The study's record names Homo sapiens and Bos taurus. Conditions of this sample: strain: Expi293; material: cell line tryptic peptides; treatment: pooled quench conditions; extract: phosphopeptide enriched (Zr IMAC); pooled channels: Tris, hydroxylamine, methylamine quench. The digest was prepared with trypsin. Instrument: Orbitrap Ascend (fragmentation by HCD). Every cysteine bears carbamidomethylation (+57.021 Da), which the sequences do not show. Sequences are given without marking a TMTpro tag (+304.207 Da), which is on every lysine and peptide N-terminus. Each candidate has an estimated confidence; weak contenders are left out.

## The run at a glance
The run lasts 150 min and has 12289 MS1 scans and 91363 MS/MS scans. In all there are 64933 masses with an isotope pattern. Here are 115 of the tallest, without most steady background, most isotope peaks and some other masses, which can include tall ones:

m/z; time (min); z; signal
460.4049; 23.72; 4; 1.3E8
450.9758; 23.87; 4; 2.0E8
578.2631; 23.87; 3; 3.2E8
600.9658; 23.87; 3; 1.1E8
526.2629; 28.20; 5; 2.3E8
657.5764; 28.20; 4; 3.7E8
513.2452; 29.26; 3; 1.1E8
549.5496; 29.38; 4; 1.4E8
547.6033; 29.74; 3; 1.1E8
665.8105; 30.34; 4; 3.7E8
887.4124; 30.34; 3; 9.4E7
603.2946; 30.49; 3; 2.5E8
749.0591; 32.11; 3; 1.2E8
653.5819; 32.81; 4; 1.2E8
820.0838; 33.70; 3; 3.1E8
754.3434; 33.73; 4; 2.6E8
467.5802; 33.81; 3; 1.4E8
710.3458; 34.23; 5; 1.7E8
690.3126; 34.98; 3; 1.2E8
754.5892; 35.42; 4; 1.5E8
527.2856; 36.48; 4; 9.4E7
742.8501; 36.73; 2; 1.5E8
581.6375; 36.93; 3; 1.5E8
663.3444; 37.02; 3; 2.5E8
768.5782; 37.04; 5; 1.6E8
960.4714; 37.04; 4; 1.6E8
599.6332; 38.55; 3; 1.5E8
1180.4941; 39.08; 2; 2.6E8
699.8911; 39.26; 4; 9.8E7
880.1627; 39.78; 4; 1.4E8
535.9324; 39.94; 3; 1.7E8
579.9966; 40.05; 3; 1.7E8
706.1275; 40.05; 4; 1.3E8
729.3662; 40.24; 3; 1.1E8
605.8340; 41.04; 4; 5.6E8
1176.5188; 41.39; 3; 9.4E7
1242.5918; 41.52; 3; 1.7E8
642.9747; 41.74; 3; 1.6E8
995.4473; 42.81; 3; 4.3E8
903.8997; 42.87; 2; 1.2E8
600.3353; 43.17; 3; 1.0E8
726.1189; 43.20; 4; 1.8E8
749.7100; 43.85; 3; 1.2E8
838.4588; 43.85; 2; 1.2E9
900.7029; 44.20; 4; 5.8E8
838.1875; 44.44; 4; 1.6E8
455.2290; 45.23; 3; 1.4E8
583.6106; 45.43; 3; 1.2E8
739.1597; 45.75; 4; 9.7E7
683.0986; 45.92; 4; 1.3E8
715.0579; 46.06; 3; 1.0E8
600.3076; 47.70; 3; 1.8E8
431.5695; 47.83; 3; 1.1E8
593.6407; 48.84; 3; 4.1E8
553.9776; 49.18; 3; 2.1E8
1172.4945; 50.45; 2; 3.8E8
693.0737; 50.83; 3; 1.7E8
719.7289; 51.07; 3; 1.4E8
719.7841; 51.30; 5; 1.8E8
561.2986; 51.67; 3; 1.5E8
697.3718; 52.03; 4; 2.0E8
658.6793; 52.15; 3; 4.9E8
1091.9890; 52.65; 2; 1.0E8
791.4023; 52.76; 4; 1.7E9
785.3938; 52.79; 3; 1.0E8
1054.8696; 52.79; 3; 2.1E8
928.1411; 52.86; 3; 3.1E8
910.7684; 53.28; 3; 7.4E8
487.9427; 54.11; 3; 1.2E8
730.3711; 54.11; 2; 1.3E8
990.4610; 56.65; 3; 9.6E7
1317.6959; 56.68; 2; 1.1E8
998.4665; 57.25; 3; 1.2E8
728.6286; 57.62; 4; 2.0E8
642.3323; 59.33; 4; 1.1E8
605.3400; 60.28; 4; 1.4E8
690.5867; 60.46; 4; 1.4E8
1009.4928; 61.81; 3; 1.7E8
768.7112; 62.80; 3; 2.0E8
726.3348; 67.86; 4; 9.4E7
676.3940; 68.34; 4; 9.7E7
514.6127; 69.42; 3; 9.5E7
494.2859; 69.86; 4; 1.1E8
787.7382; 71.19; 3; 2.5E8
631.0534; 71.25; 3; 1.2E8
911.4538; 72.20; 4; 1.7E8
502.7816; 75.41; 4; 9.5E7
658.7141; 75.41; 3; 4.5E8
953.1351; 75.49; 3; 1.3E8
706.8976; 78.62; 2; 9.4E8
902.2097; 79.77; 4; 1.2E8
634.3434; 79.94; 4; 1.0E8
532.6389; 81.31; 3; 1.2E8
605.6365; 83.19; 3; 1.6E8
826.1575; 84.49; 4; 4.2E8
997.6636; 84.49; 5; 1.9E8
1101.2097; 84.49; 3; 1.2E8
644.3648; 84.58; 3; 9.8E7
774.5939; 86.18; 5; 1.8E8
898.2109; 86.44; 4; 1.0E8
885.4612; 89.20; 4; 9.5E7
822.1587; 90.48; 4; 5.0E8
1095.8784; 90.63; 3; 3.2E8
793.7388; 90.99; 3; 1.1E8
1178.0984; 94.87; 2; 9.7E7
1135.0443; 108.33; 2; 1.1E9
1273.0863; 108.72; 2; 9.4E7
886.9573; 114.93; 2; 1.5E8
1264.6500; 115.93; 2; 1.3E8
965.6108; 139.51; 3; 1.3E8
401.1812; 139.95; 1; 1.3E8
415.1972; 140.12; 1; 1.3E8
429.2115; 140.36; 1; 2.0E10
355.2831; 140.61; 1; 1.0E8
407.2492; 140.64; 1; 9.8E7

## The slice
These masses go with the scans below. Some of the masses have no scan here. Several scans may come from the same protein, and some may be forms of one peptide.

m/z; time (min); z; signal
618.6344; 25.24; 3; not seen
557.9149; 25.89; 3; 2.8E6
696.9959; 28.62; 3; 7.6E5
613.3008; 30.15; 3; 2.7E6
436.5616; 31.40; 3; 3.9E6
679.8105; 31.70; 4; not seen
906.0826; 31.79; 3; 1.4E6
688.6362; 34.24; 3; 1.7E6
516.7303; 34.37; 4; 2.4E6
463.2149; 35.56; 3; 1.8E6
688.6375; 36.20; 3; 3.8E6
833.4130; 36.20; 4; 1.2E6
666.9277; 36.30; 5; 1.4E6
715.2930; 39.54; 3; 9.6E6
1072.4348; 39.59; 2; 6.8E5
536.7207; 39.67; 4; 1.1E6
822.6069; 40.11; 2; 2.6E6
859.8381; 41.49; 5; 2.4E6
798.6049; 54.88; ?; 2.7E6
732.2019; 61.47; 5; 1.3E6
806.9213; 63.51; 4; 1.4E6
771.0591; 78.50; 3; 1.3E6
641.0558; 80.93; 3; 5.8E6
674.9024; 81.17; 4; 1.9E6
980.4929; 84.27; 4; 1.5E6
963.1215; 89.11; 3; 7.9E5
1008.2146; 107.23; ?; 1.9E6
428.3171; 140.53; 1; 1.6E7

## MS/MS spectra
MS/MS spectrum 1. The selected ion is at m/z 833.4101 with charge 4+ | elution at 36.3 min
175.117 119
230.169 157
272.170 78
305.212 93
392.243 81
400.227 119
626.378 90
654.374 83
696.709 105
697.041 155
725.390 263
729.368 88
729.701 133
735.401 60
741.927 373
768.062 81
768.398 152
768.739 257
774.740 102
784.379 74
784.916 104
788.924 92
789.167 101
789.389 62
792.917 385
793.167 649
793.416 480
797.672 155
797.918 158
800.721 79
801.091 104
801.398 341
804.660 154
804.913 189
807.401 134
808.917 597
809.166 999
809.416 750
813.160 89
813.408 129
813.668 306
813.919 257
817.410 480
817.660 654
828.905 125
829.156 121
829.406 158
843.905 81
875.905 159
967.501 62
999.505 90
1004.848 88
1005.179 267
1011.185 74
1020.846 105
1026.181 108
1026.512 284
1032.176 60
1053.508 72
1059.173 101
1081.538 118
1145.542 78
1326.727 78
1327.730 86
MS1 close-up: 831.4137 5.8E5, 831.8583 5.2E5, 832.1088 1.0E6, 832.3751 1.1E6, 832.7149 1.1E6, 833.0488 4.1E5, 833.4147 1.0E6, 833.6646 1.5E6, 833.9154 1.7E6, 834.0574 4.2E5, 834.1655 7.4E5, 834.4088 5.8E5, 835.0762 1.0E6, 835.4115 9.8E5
Candidate: SVYATM[+15.9949]GDHENRS[+79.9663]PVKEPVEQPR
Estimated confidence: high
Ion assignments:
y1+: 175.117
y2+: 272.170
intact tag: 305.212
b1+: 392.243
y3+: 400.227
a3+: 626.378
b3+: 654.374
y6+: 725.390
y15+++: 729.368
y15+++ iso1: 729.701
y10++: 741.927
precursor-H3PO4++++: 808.917
precursor-H3PO4++++ iso1: 809.166
precursor-H3PO4++++ iso2: 809.416
precursor-CH4SO++++: 817.410
precursor-CH4SO++++ iso1: 817.660
precursor-H2O++++: 828.905
precursor-NH3++++: 829.156
precursor-NH3++++ iso1: 829.406
b13-H3PO4++: 875.905
b8-CH4SO+: 1081.538
b8+: 1145.542

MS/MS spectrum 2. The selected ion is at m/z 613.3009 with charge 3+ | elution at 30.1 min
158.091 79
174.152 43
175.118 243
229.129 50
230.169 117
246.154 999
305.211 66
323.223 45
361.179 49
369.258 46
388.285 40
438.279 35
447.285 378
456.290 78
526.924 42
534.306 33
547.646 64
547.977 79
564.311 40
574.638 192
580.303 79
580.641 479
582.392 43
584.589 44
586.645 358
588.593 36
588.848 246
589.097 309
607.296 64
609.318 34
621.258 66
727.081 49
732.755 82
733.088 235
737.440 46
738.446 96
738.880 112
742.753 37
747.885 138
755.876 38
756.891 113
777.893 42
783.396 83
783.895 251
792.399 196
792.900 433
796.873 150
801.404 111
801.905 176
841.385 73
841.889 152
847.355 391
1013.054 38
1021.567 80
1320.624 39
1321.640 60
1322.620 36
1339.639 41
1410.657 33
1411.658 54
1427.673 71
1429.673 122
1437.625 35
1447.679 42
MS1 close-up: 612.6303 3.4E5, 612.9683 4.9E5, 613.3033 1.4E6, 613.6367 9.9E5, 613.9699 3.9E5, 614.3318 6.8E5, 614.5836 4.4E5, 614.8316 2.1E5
Candidate: KSS[+79.9663]PEMEDAR
Estimated confidence: high
Ion assignments:
y1-NH3+: 158.091
y1+: 175.118
y2-NH3+: 229.129
y2+: 246.154
intact tag: 305.211
y3+: 361.179
b1++: 369.258
b3-H3PO4++: 447.285
precursor-H3PO4+++: 580.641
precursor-H2O+++: 607.296
b5++: 609.318
y5+: 621.258
b8-H3PO4++: 747.885
b9-H3PO4++: 783.396
b8++: 796.873
y7+: 847.355

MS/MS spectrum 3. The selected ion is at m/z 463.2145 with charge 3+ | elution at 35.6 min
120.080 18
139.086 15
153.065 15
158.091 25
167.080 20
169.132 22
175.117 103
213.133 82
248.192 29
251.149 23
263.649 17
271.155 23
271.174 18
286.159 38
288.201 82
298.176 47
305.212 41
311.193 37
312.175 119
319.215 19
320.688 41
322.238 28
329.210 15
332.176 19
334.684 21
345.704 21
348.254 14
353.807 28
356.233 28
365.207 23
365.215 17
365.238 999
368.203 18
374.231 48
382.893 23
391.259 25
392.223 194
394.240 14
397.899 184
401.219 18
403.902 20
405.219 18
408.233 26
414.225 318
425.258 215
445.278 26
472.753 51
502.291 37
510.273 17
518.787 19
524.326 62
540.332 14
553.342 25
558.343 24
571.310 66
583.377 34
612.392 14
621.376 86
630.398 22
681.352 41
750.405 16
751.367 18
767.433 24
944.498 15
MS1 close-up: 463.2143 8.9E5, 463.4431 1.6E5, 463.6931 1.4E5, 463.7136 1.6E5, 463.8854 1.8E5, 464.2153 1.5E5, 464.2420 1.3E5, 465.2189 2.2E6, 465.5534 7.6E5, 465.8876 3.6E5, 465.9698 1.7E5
Candidate: S[+79.9663]QS[+79.9663]PVHLR
Estimated confidence: very high
Ion assignments:
y1-NH3+: 158.091
y1+: 175.117
y3++: 213.133
y2-NH3+: 271.174
y2+: 288.201
intact tag: 305.212
y5++: 311.193
y6-H3PO4++: 345.704
y3-NH3+: 408.233
y3+: 425.258
b2-H3PO4+: 502.291
y4+: 524.326
y5+: 621.376

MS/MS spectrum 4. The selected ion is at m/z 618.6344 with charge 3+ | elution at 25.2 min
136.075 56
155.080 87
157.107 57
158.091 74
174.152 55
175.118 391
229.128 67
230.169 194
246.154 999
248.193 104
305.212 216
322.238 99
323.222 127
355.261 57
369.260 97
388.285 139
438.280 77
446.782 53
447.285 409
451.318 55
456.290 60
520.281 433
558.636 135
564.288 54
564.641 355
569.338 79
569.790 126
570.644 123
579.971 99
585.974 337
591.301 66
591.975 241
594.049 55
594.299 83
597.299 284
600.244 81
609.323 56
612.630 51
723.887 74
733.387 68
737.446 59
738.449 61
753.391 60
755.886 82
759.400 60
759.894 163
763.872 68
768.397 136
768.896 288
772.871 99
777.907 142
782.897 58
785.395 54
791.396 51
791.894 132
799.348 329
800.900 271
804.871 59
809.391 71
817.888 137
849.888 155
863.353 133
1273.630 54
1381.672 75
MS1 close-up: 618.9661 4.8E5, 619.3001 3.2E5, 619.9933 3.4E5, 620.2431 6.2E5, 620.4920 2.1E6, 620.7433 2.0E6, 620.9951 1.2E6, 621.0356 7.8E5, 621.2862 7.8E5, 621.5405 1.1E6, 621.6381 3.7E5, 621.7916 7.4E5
Compared with scan 2, the neutral mass is about 16.00 Da heavier. Recurring here: that scan's b1++, b5++, y1+ and y2+. Moved by the same mass, divided by the ion's charge: scan 2's b8++ to 804.871, y7+ to 863.353.
Candidate: KSS[+79.9663]PEM[+15.9949]EDAR
Estimated confidence: high
Lower-ranked matches: KS[+79.9663]SPEM[+15.9949]EDAR, very low
Same sequence; the site is what is uncertain.
Ion assignments (top candidate):
y1-H2O+: 157.107
y1-NH3+: 158.091
y1+: 175.118
y2-NH3+: 229.128
y2+: 246.154
intact tag: 305.212
b1++: 369.260
b3-H3PO4++: 447.285
precursor-H3PO4+++: 585.974
precursor-CH4SO+++: 597.299
b5++: 609.323
precursor-H2O+++: 612.630
b8-H3PO4++: 755.886
b9-H3PO4++: 791.396
y7-CH4SO+: 799.348
b8++: 804.871
y7+: 863.353

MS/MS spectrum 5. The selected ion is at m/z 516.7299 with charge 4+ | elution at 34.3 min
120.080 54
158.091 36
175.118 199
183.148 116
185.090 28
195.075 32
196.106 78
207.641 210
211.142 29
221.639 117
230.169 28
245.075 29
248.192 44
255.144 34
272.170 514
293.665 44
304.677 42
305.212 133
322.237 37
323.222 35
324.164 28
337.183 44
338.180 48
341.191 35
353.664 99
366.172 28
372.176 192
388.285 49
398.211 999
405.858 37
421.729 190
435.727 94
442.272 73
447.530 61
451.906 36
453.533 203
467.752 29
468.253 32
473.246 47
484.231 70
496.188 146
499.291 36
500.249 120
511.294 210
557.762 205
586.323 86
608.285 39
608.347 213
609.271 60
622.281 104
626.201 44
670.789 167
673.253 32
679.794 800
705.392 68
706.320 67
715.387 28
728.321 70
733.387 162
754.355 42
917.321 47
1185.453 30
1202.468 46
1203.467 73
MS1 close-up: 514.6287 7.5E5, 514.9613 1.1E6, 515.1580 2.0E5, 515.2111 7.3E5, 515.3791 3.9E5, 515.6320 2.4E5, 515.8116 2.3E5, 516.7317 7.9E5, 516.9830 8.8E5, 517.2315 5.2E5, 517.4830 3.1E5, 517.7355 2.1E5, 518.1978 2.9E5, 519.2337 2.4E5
Candidate: HGSFHEDEDPIGS[+79.9663]PR
Estimated confidence: very high
Ion assignments:
immonium F: 120.080
y1-NH3+: 158.091
y1+: 175.118
internal PI-CO: 183.148
internal PI: 211.142
b1++: 221.639
internal ED: 245.075
y2-NH3+: 255.144
y2+: 272.170
b3++: 293.665
y6-H3PO4++: 304.677
intact tag: 305.212
y3-H3PO4+: 341.191
y6++: 353.664
b7+++: 372.176
y4-H3PO4+: 398.211
b5++: 435.727
b1+: 442.272
b9+++: 453.533
y4+: 496.188
b2+: 499.291
b6++: 500.249
y5-H3PO4+: 511.294
b7++: 557.762
b3+: 586.323
y6-H3PO4+: 608.347
y5+: 609.271
b8++: 622.281
b9-H2O++: 670.789
b9++: 679.794
a4+: 705.392
y6+: 706.320
b10++: 728.321
b4+: 733.387

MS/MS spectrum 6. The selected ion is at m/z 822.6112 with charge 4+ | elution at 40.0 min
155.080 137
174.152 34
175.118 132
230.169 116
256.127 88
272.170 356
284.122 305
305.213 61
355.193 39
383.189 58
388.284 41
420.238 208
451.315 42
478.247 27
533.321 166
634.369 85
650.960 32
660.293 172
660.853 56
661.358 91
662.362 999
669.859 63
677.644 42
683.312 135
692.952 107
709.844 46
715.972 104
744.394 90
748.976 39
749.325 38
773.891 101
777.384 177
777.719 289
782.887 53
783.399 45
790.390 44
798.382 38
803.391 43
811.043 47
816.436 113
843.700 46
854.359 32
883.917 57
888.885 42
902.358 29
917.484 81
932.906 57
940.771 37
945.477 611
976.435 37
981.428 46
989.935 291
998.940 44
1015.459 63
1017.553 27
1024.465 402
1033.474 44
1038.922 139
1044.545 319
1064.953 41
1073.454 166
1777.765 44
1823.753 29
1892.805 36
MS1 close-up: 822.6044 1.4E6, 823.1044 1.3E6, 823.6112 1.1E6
Candidate: DLEPGEVPS[+79.9663]DSDEDGEHKSHS[+79.9663]PR
Estimated confidence: high
Ion assignments:
internal PG: 155.080
y1+: 175.118
y2+: 272.170
internal EPG: 284.122
intact tag: 305.213
internal PGEV: 383.189
b1+: 420.238
y4-H3PO4+: 478.247
b2+: 533.321
a3+: 634.369
y9-H3PO4++: 660.853
b3+: 662.362
y9++: 709.844
y11-H3PO4++: 782.887
b5+: 816.436
y13-H3PO4++: 883.917
a6+: 917.484
y13++: 932.906
b6+: 945.477
b7+: 1044.545
y16-H3PO4++: 1073.454
y12+: 1777.765

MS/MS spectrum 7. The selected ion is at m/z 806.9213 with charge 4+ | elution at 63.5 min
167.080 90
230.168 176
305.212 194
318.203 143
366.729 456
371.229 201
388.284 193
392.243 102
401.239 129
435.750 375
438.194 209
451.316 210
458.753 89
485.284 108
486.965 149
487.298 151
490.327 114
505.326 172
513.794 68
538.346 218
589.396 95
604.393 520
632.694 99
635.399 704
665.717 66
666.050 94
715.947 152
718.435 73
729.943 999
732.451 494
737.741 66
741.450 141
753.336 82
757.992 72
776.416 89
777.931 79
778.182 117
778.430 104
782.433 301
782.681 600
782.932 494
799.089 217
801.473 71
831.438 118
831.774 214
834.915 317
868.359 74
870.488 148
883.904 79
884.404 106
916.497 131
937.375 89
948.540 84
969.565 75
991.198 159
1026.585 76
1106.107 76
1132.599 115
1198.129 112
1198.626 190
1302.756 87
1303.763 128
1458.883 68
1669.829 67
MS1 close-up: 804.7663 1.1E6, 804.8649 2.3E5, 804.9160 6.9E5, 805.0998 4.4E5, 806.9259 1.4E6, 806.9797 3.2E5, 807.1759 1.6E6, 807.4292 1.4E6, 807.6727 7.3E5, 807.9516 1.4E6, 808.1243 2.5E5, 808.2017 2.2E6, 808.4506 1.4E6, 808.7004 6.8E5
Candidate: SLVHEVGKPPQDVTDDS[+79.9663]PPSK
Estimated confidence: very high
Ion assignments:
intact tag: 305.212
y3++: 318.203
y4++: 366.729
b4++: 371.229
b1+: 392.243
y5-H3PO4++: 401.239
b5++: 435.750
internal PPQD: 438.194
y1+: 451.316
y6-H3PO4++: 458.753
b6++: 485.284
b8+++: 486.965
b8+++ iso1: 487.298
internal GK: 490.327
b2+: 505.326
b7++: 513.794
y2+: 538.346
internal VGK: 589.396
b3+: 604.393
b12+++: 632.694
y3+: 635.399
b13+++: 665.717
b13+++ iso1: 666.050
internal EVGK: 718.435
b8++: 729.943
y4+: 732.451
b15+++: 737.741
b4+: 741.450
precursor-H3PO4++++: 782.433
precursor-H3PO4++++ iso1: 782.681
precursor-H3PO4++++ iso2: 782.932
y5-H3PO4+: 801.473
y13-H3PO4++: 834.915
b5+: 870.488
y13++: 883.904
y13++ iso1: 884.404
y6-H3PO4+: 916.497
b12++: 948.540
b6+: 969.565
b7+: 1026.585
b15++: 1106.107
b17-H3PO4++: 1198.129
b17-H3PO4++ iso1: 1198.626
b8+: 1458.883

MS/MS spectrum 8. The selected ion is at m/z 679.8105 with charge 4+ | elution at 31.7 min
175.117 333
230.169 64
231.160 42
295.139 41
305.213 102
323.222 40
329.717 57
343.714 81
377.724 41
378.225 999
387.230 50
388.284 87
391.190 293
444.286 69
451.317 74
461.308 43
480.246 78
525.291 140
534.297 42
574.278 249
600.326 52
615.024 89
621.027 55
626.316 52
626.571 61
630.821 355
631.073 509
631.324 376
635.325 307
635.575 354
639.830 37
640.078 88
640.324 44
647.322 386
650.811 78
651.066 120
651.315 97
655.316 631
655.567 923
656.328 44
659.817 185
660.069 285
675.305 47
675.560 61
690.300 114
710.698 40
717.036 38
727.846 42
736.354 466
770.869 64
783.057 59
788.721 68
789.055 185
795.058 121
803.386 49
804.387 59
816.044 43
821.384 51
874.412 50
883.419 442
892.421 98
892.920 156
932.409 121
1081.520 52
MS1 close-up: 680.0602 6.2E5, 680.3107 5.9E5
Candidate: RPQS[+79.9663]PGAS[+79.9663]PSQAERLPSDSER
Estimated confidence: very high
Ion assignments:
y1+: 175.117
b1++: 231.160
intact tag: 305.213
b3++: 343.714
b4-H3PO4++: 378.225
y3+: 391.190
b1+: 461.308
y8++: 480.246
b8-H3PO4++: 574.278
precursor-H3PO4++++: 655.316
precursor-H3PO4++++ iso1: 655.567
precursor-H2O++++: 675.305
precursor-NH3++++: 675.560
y6+: 690.300
y13-NH3++: 727.846
y13++: 736.354
y14-H3PO4++: 770.869
y7+: 803.386
y17-H3PO4++: 883.419
y17++: 932.409

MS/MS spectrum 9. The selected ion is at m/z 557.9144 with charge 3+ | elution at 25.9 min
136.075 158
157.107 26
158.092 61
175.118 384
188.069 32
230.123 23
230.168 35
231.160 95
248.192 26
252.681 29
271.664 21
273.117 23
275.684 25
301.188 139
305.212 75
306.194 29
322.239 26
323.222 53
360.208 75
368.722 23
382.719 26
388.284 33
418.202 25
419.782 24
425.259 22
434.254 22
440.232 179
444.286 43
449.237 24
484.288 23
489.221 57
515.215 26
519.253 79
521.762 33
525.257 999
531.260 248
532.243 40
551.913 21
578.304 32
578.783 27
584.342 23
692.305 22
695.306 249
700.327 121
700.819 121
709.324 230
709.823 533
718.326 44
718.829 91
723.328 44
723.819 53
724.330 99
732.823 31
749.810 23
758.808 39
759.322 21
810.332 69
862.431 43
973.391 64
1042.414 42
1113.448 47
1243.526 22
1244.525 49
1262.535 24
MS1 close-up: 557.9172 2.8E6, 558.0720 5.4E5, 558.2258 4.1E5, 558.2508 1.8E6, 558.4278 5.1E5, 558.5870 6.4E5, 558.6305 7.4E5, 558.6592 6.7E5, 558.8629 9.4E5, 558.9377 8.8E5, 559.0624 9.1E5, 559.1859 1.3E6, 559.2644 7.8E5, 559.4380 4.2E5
Candidate: RAS[+79.9663]YDYNQDR
Estimated confidence: very high
Ion assignments:
immonium Y: 136.075
y1-H2O+: 157.107
y1-NH3+: 158.092
y1+: 175.118
b1++: 231.160
y2-NH3+: 273.117
b3-H3PO4++: 301.188
intact tag: 305.212
b4-H3PO4++: 382.719
y3+: 418.202
b5-H3PO4++: 440.232
b5++: 489.221
y4-NH3+: 515.215
b6-H3PO4++: 521.762
precursor-H3PO4+++: 525.257
y4+: 532.243
precursor-H2O+++: 551.913
b7-H3PO4++: 578.783
y5+: 695.306
b9-H3PO4++: 700.327
y6+: 810.332
y7+: 973.391
y8-H3PO4+: 1042.414
y9-H3PO4+: 1113.448

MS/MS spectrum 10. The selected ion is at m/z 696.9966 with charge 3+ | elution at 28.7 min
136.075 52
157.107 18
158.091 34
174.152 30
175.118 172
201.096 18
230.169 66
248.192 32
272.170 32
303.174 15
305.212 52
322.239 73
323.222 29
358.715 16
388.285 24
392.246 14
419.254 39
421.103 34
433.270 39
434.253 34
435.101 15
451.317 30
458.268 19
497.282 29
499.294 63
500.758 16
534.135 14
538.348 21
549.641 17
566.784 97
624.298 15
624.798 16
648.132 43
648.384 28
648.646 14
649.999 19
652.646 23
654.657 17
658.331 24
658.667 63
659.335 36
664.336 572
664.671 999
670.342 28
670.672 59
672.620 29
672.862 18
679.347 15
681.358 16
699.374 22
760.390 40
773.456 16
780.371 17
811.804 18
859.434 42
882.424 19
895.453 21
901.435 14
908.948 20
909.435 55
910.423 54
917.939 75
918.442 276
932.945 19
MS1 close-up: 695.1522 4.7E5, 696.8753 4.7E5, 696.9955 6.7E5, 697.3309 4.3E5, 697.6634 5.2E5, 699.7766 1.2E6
Candidate: QIS[+79.9663]EDSERTGGSPSVR
Estimated confidence: high
Ion assignments:
y1-H2O+: 157.107
y1-NH3+: 158.091
y1+: 175.118
intact tag: 305.212
b1+: 433.270
y4+: 458.268
y11++: 566.784
y12++: 624.298
y12++ iso1: 624.798
precursor-H3PO4+++: 664.336
precursor-H3PO4+++ iso1: 664.671
y8+: 760.390
b5-H3PO4+: 859.434
b15-H3PO4++: 908.948

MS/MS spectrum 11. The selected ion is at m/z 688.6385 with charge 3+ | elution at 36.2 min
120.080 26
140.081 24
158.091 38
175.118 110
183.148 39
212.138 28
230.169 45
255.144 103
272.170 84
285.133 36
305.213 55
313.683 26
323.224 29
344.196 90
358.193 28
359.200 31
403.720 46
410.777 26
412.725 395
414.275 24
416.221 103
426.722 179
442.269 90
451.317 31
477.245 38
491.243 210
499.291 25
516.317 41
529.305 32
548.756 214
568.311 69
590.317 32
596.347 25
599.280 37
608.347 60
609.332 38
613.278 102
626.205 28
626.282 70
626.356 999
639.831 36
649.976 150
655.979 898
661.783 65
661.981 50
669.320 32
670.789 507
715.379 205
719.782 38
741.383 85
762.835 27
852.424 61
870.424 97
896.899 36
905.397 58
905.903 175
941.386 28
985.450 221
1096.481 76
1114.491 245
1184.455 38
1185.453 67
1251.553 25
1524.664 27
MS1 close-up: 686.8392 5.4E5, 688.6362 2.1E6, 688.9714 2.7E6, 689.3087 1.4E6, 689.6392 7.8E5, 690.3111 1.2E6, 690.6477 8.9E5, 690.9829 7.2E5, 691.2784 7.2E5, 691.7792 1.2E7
Same neutral mass as scan 5, at another charge, but 2 min later. A modification may sit on another residue here, which would move the fragments between the two sites. The peaks in common include that scan's b1+, b2+, y1+ and y2+.
Candidate: HGS[+79.9663]FHEDEDPIGSPR
Estimated confidence: very high
Ion assignments:
immonium F: 120.080
y1-NH3+: 158.091
y1+: 175.118
y2-NH3+: 255.144
y2+: 272.170
internal FH: 285.133
intact tag: 305.213
y6++: 313.683
b4-H3PO4++: 358.193
y3+: 359.200
a1+: 414.275
y4+: 416.221
b5-H3PO4++: 426.722
b1+: 442.269
b6-H3PO4++: 491.243
b2+: 499.291
y5+: 529.305
b7-H3PO4++: 548.756
b3-H3PO4+: 568.311
y6-H2O+: 608.347
y6-NH3+: 609.332
b8-H3PO4++: 613.278
y11++: 626.282
y6+: 626.356
precursor-H3PO4+++: 655.979
b9-H3PO4++: 670.789
b4-H3PO4+: 715.379
b9++: 719.782
y7+: 741.383
y14-H3PO4++: 762.835
y8+: 870.424
y9+: 985.450
y10-H2O+: 1096.481
y10+: 1114.491
y11+: 1251.553
y14-H3PO4+: 1524.664

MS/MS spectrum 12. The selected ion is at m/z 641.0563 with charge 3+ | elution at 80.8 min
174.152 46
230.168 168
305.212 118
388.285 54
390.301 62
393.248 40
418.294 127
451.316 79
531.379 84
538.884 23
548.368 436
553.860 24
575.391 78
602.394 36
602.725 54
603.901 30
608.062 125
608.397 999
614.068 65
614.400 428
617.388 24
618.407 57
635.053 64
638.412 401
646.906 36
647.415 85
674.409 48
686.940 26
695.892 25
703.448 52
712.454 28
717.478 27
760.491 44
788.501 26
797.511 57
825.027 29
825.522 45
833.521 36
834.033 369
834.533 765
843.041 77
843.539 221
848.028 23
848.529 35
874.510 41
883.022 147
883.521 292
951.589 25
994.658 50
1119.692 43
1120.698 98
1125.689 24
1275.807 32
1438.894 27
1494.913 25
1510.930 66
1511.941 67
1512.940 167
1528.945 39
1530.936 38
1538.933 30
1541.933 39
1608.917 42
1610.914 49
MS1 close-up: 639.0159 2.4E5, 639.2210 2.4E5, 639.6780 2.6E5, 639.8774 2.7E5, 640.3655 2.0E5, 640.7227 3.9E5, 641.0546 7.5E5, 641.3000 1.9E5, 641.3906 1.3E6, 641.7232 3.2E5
Candidate: LLSVKGS[+79.9663]PK
Estimated confidence: very high
Ion assignments:
intact tag: 305.212
a1+: 390.301
b1+: 418.294
y1+: 451.316
b2+: 531.379
y2+: 548.368
y5-H3PO4++: 553.860
b5++: 575.391
b6++: 603.901
precursor-H3PO4+++: 608.397
y3-H3PO4+: 617.388
b3+: 618.407
precursor-H2O+++: 635.053
b7-H3PO4++: 638.412
y7-H3PO4++: 646.906
y4-H3PO4+: 674.409
b8-H3PO4++: 686.940
y7++: 695.892
y8-H3PO4++: 703.448
b4+: 717.478
b7-H3PO4+: 1275.807

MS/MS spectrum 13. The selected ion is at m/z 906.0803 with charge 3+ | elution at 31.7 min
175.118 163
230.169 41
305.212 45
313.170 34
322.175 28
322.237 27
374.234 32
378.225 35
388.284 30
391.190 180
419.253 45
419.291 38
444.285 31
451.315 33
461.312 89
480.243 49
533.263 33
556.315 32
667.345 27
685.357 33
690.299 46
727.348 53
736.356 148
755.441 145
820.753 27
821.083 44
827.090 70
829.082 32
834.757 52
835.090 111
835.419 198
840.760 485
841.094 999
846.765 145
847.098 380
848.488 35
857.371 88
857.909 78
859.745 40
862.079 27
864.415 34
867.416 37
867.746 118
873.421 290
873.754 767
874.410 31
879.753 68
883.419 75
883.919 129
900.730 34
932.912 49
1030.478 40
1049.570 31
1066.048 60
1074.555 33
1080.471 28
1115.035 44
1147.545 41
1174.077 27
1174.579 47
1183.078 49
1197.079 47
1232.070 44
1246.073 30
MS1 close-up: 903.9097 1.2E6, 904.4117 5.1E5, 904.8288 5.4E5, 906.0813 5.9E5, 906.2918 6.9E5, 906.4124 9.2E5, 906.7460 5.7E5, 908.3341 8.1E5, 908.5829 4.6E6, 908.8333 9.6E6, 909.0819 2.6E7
The same neutral mass as scan 8, at another charge and at about the same time. Shared peaks include that scan's b1+, y1+, y3+, y6+, y8++ and y13++.
Candidate: RPQS[+79.9663]PGAS[+79.9663]PSQAERLPSDSER
Estimated confidence: high
Ion assignments:
y1+: 175.118
intact tag: 305.212
b4-H3PO4++: 378.225
y3+: 391.190
b1+: 461.312
y8++: 480.243
y6+: 690.299
y13-H2O++: 727.348
y13++: 736.356
b4-H3PO4+: 755.441
precursor-H3PO4+++: 873.421
precursor-H3PO4+++ iso1: 873.754
y17-H3PO4++: 883.419
y17-H3PO4++ iso1: 883.919
b8-H3PO4+: 1147.545

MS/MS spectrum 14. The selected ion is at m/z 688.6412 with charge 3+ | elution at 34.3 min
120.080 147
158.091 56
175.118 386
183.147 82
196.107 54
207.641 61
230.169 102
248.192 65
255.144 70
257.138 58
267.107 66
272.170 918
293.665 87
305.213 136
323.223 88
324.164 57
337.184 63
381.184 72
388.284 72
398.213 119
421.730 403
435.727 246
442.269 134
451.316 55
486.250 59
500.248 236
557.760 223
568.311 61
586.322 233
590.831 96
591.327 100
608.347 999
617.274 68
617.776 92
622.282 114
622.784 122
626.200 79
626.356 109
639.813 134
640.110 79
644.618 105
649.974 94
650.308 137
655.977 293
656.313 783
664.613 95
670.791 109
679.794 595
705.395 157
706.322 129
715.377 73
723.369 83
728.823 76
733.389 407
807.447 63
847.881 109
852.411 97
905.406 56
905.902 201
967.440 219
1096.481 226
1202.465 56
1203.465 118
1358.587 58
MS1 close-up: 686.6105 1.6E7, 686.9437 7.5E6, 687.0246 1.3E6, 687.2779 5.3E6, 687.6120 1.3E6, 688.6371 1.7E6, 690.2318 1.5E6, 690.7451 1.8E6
Same precursor as scan 11, but 2 min earlier. A modification may sit on another residue here, which would move the fragments between the two sites. Recurring here: that scan's b1+, y1+ and y2+.
Candidate: HGSFHEDEDPIGS[+79.9663]PR
Estimated confidence: very high
Ion assignments:
immonium F: 120.080
y1-NH3+: 158.091
y1+: 175.118
y2-NH3+: 255.144
internal HE: 267.107
y2+: 272.170
b3++: 293.665
intact tag: 305.213
y4-H3PO4+: 398.213
b5++: 435.727
b1+: 442.269
b6++: 500.248
b7++: 557.760
b3-H2O+: 568.311
b3+: 586.322
y6-H3PO4+: 608.347
y11-H3PO4++: 617.274
y11-H3PO4++ iso1: 617.776
b8++: 622.282
b8++ iso1: 622.784
precursor-H3PO4+++: 655.977
b9-H2O++: 670.791
b9++: 679.794
a4+: 705.395
y6+: 706.322
b4-H2O+: 715.377
y7-H3PO4+: 723.369
b4+: 733.389
b13-H3PO4++: 847.881
y8-H3PO4+: 852.411
y9-H3PO4+: 967.440
y10-H3PO4+: 1096.481
b9+: 1358.587

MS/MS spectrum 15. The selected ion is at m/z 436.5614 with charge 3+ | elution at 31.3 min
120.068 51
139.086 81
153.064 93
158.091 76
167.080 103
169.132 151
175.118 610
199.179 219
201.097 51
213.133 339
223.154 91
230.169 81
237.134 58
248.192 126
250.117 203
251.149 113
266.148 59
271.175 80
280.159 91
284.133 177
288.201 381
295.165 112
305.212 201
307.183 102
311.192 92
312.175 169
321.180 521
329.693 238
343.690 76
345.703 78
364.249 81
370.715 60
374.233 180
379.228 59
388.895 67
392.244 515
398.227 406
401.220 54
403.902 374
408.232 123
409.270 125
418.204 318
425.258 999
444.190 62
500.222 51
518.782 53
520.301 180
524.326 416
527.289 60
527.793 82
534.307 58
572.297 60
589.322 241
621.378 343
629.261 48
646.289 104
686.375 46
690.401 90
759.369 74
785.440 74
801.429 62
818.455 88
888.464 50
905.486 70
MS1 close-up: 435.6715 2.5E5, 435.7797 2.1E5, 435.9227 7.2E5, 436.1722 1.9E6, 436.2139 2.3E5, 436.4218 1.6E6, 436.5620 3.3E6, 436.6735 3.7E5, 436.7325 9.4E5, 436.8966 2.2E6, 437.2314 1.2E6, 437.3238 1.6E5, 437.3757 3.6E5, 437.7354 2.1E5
Relative to scan 3, the neutral mass is about 79.96 Da lighter. The peaks in common include that scan's y1+, y2+, y3+, y3++, y4+, y5+ and y5++.
Candidate: SQS[+79.9663]PVHLR
Estimated confidence: very high
Ion assignments:
y1-NH3+: 158.091
y1+: 175.118
y3++: 213.133
internal HL-CO: 223.154
internal VH: 237.134
internal HL: 251.149
y2-NH3+: 271.175
y2+: 288.201
intact tag: 305.212
y5++: 311.192
y6-H3PO4++: 345.703
a1+: 364.249
b1+: 392.244
precursor-H3PO4+++: 403.902
y3-NH3+: 408.232
y3+: 425.258
b2+: 520.301
y4+: 524.326
b3-H3PO4+: 589.322
y5+: 621.378
b4-H3PO4+: 686.375
y6-H3PO4+: 690.401
b5-H3PO4+: 785.440
y7-H3PO4+: 818.455

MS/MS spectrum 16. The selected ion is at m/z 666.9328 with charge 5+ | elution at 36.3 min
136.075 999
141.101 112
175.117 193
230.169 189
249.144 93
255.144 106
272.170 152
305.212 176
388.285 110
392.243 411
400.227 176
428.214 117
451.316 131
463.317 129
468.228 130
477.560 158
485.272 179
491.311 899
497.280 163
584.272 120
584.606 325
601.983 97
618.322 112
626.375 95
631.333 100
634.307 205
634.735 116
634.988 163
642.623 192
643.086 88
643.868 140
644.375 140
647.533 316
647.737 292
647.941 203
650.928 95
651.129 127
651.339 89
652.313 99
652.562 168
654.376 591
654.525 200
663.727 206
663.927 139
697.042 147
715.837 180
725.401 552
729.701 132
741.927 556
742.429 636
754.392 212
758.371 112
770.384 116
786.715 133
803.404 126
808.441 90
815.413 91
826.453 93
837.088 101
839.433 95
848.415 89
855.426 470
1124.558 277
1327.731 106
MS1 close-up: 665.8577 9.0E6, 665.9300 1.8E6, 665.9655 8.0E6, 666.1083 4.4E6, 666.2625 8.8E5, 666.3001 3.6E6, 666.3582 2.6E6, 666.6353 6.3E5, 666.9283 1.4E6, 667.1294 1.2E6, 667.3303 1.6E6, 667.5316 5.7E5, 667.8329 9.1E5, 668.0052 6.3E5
The same neutral mass as scan 1, at another charge and at about the same time. Shared peaks include scan 1's b1+, b3+, y1+, y2+, y3+ and y10++.
Candidate: SVYATM[+15.9949]GDHENRS[+79.9663]PVKEPVEQPR
Estimated confidence: very high
Ion assignments:
immonium Y: 136.075
y1+: 175.117
y2-NH3+: 255.144
y2+: 272.170
intact tag: 305.212
b1+: 392.243
y3+: 400.227
a2+: 463.317
b2+: 491.311
a3+: 626.375
y8++: 643.868
y8++ iso1: 644.375
b3+: 654.376
y10++: 741.927
y10++ iso1: 742.429
y17+++: 786.715
b5-H2O+: 808.441
b5+: 826.453

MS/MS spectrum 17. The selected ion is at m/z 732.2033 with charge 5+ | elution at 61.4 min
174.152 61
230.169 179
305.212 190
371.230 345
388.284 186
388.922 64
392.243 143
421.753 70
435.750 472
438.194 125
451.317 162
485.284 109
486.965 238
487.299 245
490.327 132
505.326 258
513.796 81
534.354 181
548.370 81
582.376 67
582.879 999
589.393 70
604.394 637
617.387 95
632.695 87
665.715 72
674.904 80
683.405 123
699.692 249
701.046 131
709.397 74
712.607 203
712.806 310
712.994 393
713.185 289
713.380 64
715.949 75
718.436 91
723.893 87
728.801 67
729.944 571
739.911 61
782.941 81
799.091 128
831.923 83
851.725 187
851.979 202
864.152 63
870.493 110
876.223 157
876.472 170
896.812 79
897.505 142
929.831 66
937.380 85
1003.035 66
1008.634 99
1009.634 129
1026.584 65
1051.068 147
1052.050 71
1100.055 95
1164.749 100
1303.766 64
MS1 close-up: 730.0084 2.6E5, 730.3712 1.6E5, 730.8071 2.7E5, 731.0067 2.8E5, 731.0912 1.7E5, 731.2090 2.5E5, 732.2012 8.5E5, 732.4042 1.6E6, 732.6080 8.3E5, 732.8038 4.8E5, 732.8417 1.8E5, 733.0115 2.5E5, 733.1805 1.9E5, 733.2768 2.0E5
Against scan 7, the neutral mass is about 432.32 Da heavier. The peaks in common include scan 7's b6++, b7+, b7++, b8++, b8+++, b12+++, b13+++ and y1+. Moved by the same mass, divided by the ion's charge: that scan's y3++ to 534.354 (y4++ here), y4++ to 582.879 (y5++ here), y13++ to 1100.055 (y14++ here).
Candidate: SLVHEVGKPPQDVTDDS[+79.9663]PPSKK
Estimated confidence: very high
Ion assignments:
intact tag: 305.212
b4++: 371.230
y5+++: 388.922
b1+: 392.243
b5++: 435.750
internal PPQD: 438.194
y1+: 451.317
b6++: 485.284
b8+++: 486.965
b8+++ iso1: 487.299
internal GK: 490.327
b2+: 505.326
b7++: 513.796
y4++: 534.354
y5++: 582.879
internal VGK: 589.393
b3+: 604.394
y6-H3PO4++: 617.387
b12+++: 632.695
b13+++: 665.715
y7-H3PO4++: 674.904
precursor-H3PO4^5: 712.607
precursor-H3PO4^5 iso1: 712.806
internal EVGK: 718.436
y7++: 723.893
precursor-NH3^5: 728.801
b8++: 729.944
y9-H3PO4++: 782.941
y9++: 831.923
b5+: 870.493
y16+++: 896.812
y17+++: 929.831
b7+: 1026.584
y14-H3PO4++: 1051.068
y14++: 1100.055
y5+: 1164.749

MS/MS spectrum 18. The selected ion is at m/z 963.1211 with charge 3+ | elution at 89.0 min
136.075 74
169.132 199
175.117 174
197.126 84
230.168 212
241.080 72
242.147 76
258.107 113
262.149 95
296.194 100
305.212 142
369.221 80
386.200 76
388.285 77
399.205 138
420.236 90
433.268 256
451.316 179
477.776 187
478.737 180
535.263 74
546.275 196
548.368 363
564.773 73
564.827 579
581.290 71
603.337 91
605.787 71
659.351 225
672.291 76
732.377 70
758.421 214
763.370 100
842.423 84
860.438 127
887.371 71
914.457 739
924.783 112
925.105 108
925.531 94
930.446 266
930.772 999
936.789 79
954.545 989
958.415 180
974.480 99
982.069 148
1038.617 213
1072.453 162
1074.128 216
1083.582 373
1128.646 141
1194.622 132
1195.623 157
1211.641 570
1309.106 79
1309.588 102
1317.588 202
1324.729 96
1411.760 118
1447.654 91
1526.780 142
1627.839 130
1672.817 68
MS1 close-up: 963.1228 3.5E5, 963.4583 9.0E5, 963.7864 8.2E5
Candidate: QTS[+79.9663]EGANSTTDSIQEPVVLFHSR
Estimated confidence: low
Lower-ranked matches: QT[+79.9663]SEGANSTTDSIQEPVVLFHSR, low
Same sequence; the site is what is uncertain.
Ion assignments (top candidate):
internal PV-CO: 169.132
y1+: 175.117
internal PV: 197.126
internal IQ: 242.147
internal QE: 258.107
y2+: 262.149
internal PVV: 296.194
intact tag: 305.212
y3+: 399.205
y7-H2O++: 420.236
b1+: 433.268
y8++: 477.776
y4+: 546.275
b3-H3PO4+: 603.337
y5+: 659.351
b4-H3PO4+: 732.377
y6+: 758.421
b6-H3PO4+: 860.438
b5+: 887.371
y8+: 954.545
b6+: 958.415
b7-H3PO4+: 974.480
b7+: 1072.453
y9+: 1083.582
y10-NH3+: 1194.622
y10-NH3+ iso1: 1195.623
y10+: 1211.641
y11+: 1324.729
y12+: 1411.760
y13+: 1526.780
y14+: 1627.839

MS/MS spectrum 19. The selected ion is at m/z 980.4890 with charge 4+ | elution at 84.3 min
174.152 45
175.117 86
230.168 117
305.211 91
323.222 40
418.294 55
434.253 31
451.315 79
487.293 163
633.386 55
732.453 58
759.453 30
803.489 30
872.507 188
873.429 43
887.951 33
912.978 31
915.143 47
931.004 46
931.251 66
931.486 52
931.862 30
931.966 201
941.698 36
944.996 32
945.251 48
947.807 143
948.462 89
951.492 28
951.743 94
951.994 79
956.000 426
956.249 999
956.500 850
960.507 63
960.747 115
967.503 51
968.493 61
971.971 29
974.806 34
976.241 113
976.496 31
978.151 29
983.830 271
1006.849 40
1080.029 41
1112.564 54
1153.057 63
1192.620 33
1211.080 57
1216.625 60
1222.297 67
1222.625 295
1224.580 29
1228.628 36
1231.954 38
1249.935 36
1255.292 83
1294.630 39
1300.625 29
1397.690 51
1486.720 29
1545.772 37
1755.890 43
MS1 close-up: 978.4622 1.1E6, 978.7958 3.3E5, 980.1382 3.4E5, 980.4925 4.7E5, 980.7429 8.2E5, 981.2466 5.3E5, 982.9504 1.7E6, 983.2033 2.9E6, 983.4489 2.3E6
Candidate: LNTVAS[+79.9663]PKDCQELASISVGSGSRPSSDLQAR
Estimated confidence: high
Ion assignments:
y1+: 175.117
intact tag: 305.211
b1+: 418.294
y4+: 487.293
b3+: 633.386
b4+: 732.453
b5+: 803.489
b6-H3PO4+: 872.507
y8+: 873.429
b10++: 887.951
y24+++: 951.492
precursor-H3PO4++++: 956.000
precursor-H3PO4++++ iso1: 956.249
precursor-H3PO4++++ iso2: 956.500
b12-H3PO4++: 967.503
precursor-NH3++++: 976.241
precursor-NH3++++ iso1: 976.496
y25+++: 983.830
y22++: 1153.057
y13-NH3+: 1300.625
y15-NH3+: 1486.720

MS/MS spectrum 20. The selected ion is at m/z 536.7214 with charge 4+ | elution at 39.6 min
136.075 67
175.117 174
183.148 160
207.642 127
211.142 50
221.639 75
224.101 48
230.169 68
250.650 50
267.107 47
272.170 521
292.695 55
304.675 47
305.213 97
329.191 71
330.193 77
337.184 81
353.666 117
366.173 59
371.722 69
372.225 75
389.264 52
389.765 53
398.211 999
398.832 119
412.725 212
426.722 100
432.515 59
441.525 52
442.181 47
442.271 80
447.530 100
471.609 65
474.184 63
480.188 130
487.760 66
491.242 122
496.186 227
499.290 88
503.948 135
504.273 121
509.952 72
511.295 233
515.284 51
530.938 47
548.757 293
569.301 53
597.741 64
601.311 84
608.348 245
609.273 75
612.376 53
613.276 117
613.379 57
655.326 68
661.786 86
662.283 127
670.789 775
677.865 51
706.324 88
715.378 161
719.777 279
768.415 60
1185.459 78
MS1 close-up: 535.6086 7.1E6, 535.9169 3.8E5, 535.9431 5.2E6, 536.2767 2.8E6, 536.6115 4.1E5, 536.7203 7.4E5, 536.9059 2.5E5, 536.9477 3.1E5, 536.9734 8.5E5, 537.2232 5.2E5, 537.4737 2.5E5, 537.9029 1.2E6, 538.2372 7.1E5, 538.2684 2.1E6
Against scan 14, the neutral mass is about 79.95 Da heavier. Shared peaks include scan 14's b1+, y1+, y2+ and y6+. Moved by the same mass, divided by the ion's charge: that scan's b7++ to 597.741, b9++ to 719.777.
Candidate: HGS[+79.9663]FHEDEDPIGS[+79.9663]PR
Estimated confidence: very high
Ion assignments:
y1+: 175.117
internal PI-CO: 183.148
internal PI: 211.142
b1++: 221.639
internal HE: 267.107
y2+: 272.170
y6-H3PO4++: 304.675
intact tag: 305.213
y6++: 353.666
y4-H3PO4+: 398.211
b7+++: 398.832
b5-H3PO4++: 426.722
b1+: 442.271
b9+++: 480.188
b6-H3PO4++: 491.242
y4+: 496.186
b2+: 499.290
y5-H3PO4+: 511.295
b7-H3PO4++: 548.757
b7++: 597.741
y6-H3PO4+: 608.348
y5+: 609.273
b8-H3PO4++: 613.276
b9-H3PO4++: 670.789
y6+: 706.324
b4-H3PO4+: 715.378
b9++: 719.777

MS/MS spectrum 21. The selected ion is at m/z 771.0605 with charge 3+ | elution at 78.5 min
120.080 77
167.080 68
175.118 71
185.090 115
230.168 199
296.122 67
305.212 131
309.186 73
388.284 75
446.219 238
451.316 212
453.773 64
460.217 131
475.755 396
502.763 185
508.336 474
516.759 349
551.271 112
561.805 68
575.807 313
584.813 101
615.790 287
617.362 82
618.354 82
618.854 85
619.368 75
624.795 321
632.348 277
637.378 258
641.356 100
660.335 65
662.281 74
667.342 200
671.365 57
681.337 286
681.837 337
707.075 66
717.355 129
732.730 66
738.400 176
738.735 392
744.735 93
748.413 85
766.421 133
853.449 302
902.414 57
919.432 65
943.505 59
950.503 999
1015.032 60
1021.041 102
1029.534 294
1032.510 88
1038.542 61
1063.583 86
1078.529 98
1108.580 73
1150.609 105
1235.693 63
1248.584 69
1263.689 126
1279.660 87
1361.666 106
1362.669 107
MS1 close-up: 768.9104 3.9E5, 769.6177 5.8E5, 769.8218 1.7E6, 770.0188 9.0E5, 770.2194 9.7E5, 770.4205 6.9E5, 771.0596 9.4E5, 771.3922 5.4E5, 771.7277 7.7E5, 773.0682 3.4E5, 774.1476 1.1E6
Candidate: RSS[+79.9663]GFISELPSEEGK
Estimated confidence: low
Lower-ranked matches: RS[+79.9663]SGFISELPSEEGK, low
Same sequence; the site is what is uncertain.
Ion assignments (top candidate):
immonium F: 120.080
internal PS-H2O: 167.080
internal PS: 185.090
intact tag: 305.212
b3-H3PO4++: 309.186
y1+: 451.316
b5++: 460.217
y6++: 475.755
y2+: 508.336
b6++: 516.759
b7-H2O++: 551.271
b8-H3PO4++: 575.807
b8-H2O++: 615.790
b3-H3PO4+: 617.362
y3-H2O+: 619.368
b8++: 624.795
b9-H3PO4++: 632.348
y3+: 637.378
b9++: 681.337
b9++ iso1: 681.837
precursor-H3PO4+++: 738.400
precursor-H3PO4+++ iso1: 738.735
y4-H2O+: 748.413
y4+: 766.421
y5+: 853.449
b13++: 902.414
b5+: 919.432
y6+: 950.503
b6+: 1032.510
y7+: 1063.583
b8-H3PO4+: 1150.609
b8+: 1248.584
b9-H3PO4+: 1263.689
y9+: 1279.660
b9+: 1361.666
b9+ iso1: 1362.669

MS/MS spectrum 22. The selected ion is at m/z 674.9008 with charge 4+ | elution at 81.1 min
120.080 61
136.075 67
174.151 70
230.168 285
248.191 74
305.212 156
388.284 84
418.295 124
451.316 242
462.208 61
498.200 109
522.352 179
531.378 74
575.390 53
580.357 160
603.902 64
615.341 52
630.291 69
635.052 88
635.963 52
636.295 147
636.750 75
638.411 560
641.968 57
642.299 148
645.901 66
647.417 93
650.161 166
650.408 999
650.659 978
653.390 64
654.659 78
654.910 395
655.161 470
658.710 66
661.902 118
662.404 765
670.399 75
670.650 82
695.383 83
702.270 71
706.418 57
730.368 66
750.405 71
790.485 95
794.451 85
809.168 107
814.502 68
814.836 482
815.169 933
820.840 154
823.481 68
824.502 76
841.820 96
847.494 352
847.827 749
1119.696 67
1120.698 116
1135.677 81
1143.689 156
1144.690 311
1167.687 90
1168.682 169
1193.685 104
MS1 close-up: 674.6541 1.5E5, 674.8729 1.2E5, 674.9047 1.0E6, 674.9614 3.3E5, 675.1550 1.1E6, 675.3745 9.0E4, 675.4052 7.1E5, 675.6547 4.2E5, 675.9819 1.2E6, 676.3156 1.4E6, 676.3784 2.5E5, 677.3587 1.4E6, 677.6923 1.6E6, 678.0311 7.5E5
Compared with scan 12, the neutral mass is about 775.43 Da heavier. Recurring here: scan 12's b1+, b2+, b5++, b6++ and y1+.
Candidate: LLSVKGS[+79.9663]PKVDEK
Estimated confidence: very high
Ion assignments:
intact tag: 305.212
b1+: 418.295
y1+: 451.316
b2+: 531.378
b5++: 575.390
y2+: 580.357
b6++: 603.902
b9+++: 635.052
b7-H3PO4++: 638.411
precursor-H3PO4++++: 650.408
precursor-H3PO4++++ iso1: 650.659
y6++: 662.404
precursor-H2O++++: 670.399
precursor-NH3++++: 670.650
y3+: 695.383
b11+++: 706.418
y4+: 794.451

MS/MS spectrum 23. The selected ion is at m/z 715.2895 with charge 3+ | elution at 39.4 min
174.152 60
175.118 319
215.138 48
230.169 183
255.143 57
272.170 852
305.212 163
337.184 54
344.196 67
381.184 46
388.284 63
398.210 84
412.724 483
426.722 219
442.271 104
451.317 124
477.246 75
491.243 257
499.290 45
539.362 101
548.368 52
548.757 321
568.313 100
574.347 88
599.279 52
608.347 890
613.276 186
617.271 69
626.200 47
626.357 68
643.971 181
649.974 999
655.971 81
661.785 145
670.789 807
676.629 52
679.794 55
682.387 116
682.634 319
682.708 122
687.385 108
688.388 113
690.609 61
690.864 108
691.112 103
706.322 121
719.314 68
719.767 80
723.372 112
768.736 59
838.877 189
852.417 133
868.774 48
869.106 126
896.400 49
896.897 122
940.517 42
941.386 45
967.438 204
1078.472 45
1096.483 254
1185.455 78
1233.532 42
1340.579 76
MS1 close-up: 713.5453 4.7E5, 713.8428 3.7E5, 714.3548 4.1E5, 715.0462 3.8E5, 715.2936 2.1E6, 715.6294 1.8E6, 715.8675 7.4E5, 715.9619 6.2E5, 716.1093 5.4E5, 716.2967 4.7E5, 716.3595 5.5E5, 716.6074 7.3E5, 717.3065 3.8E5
Same neutral mass as scan 20, at another charge and at about the same time. Recurring here: that scan's b1+, b2+, y1+, y2+ and y6+.
Candidate: HGS[+79.9663]FHEDEDPIGS[+79.9663]PR
Estimated confidence: very high
Ion assignments:
y1+: 175.118
y2-NH3+: 255.143
y2+: 272.170
intact tag: 305.212
y4-H3PO4+: 398.210
b5-H3PO4++: 426.722
b1+: 442.271
b6-H3PO4++: 491.243
b2+: 499.290
b7-H3PO4++: 548.757
b3-H3PO4+: 568.313
y6-H3PO4+: 608.347
b8-H3PO4++: 613.276
y11-H3PO4++: 617.271
b9-H3PO4++: 670.789
precursor-H3PO4+++: 682.634
y6+: 706.322
b10-H3PO4++: 719.314
y7-H3PO4+: 723.372
y8-H3PO4+: 852.417
y9-H3PO4+: 967.438
y10-H3PO4+: 1096.483
y11-H3PO4+: 1233.532
b9-H3PO4+: 1340.579

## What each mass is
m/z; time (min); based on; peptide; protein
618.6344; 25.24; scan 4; KSS[+79.9663]PEM[+15.9949]EDAR (site uncertain); SPEN
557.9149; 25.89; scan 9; RAS[+79.9663]YDYNQDR; SPEN
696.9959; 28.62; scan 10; QIS[+79.9663]EDSERTGGSPSVR; SPEN
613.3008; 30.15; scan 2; KSS[+79.9663]PEMEDAR; SPEN
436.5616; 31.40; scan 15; SQS[+79.9663]PVHLR; SPEN
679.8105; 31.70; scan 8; RPQS[+79.9663]PGAS[+79.9663]PSQAERLPSDSER; SPEN
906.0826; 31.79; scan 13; RPQS[+79.9663]PGAS[+79.9663]PSQAERLPSDSER; SPEN
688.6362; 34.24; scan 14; HGSFHEDEDPIGS[+79.9663]PR; SPEN
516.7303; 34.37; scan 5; HGSFHEDEDPIGS[+79.9663]PR; SPEN
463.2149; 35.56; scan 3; S[+79.9663]QS[+79.9663]PVHLR; SPEN
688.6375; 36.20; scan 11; HGS[+79.9663]FHEDEDPIGSPR; SPEN
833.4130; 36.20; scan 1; SVYATM[+15.9949]GDHENRS[+79.9663]PVKEPVEQPR; SPEN
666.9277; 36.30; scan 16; SVYATM[+15.9949]GDHENRS[+79.9663]PVKEPVEQPR; SPEN
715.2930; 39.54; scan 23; HGS[+79.9663]FHEDEDPIGS[+79.9663]PR; SPEN
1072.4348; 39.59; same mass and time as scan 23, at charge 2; HGS[+79.9663]FHEDEDPIGS[+79.9663]PR; SPEN
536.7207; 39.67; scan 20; HGS[+79.9663]FHEDEDPIGS[+79.9663]PR; SPEN
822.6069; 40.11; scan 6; DLEPGEVPS[+79.9663]DSDEDGEHKSHS[+79.9663]PR; SPEN
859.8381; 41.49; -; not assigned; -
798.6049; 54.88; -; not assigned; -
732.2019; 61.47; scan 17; SLVHEVGKPPQDVTDDS[+79.9663]PPSKK; SPEN
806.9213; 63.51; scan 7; SLVHEVGKPPQDVTDDS[+79.9663]PPSK; SPEN
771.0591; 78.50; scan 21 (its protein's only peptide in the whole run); RSS[+79.9663]GFISELPSEEGK (site uncertain); CARMIL1 (rests on one peptide)
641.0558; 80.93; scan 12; LLSVKGS[+79.9663]PK; SPEN
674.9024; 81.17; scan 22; LLSVKGS[+79.9663]PKVDEK; SPEN
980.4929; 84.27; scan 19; LNTVAS[+79.9663]PKDCQELASISVGSGSRPSSDLQAR; SPEN
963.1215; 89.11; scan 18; QTS[+79.9663]EGANSTTDSIQEPVVLFHSR (site uncertain); SPEN
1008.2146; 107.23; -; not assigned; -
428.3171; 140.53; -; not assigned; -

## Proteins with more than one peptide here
- Scans 1, 2, 3, 4, 5, 6, 7, 8, 9, 10, 11, 12, 13, 14, 15, 16, 17, 18, 19, 20, 22 and 23: 14 peptides of Msx2-interacting protein (SPEN, Q96T58). These scans cover residues 621-630, 725-753, 1004-1013, 1057-1087, 1206-1227, 1250-1293, 1372-1394, 1564-1586 and 1906-1928 of its 3664 residues.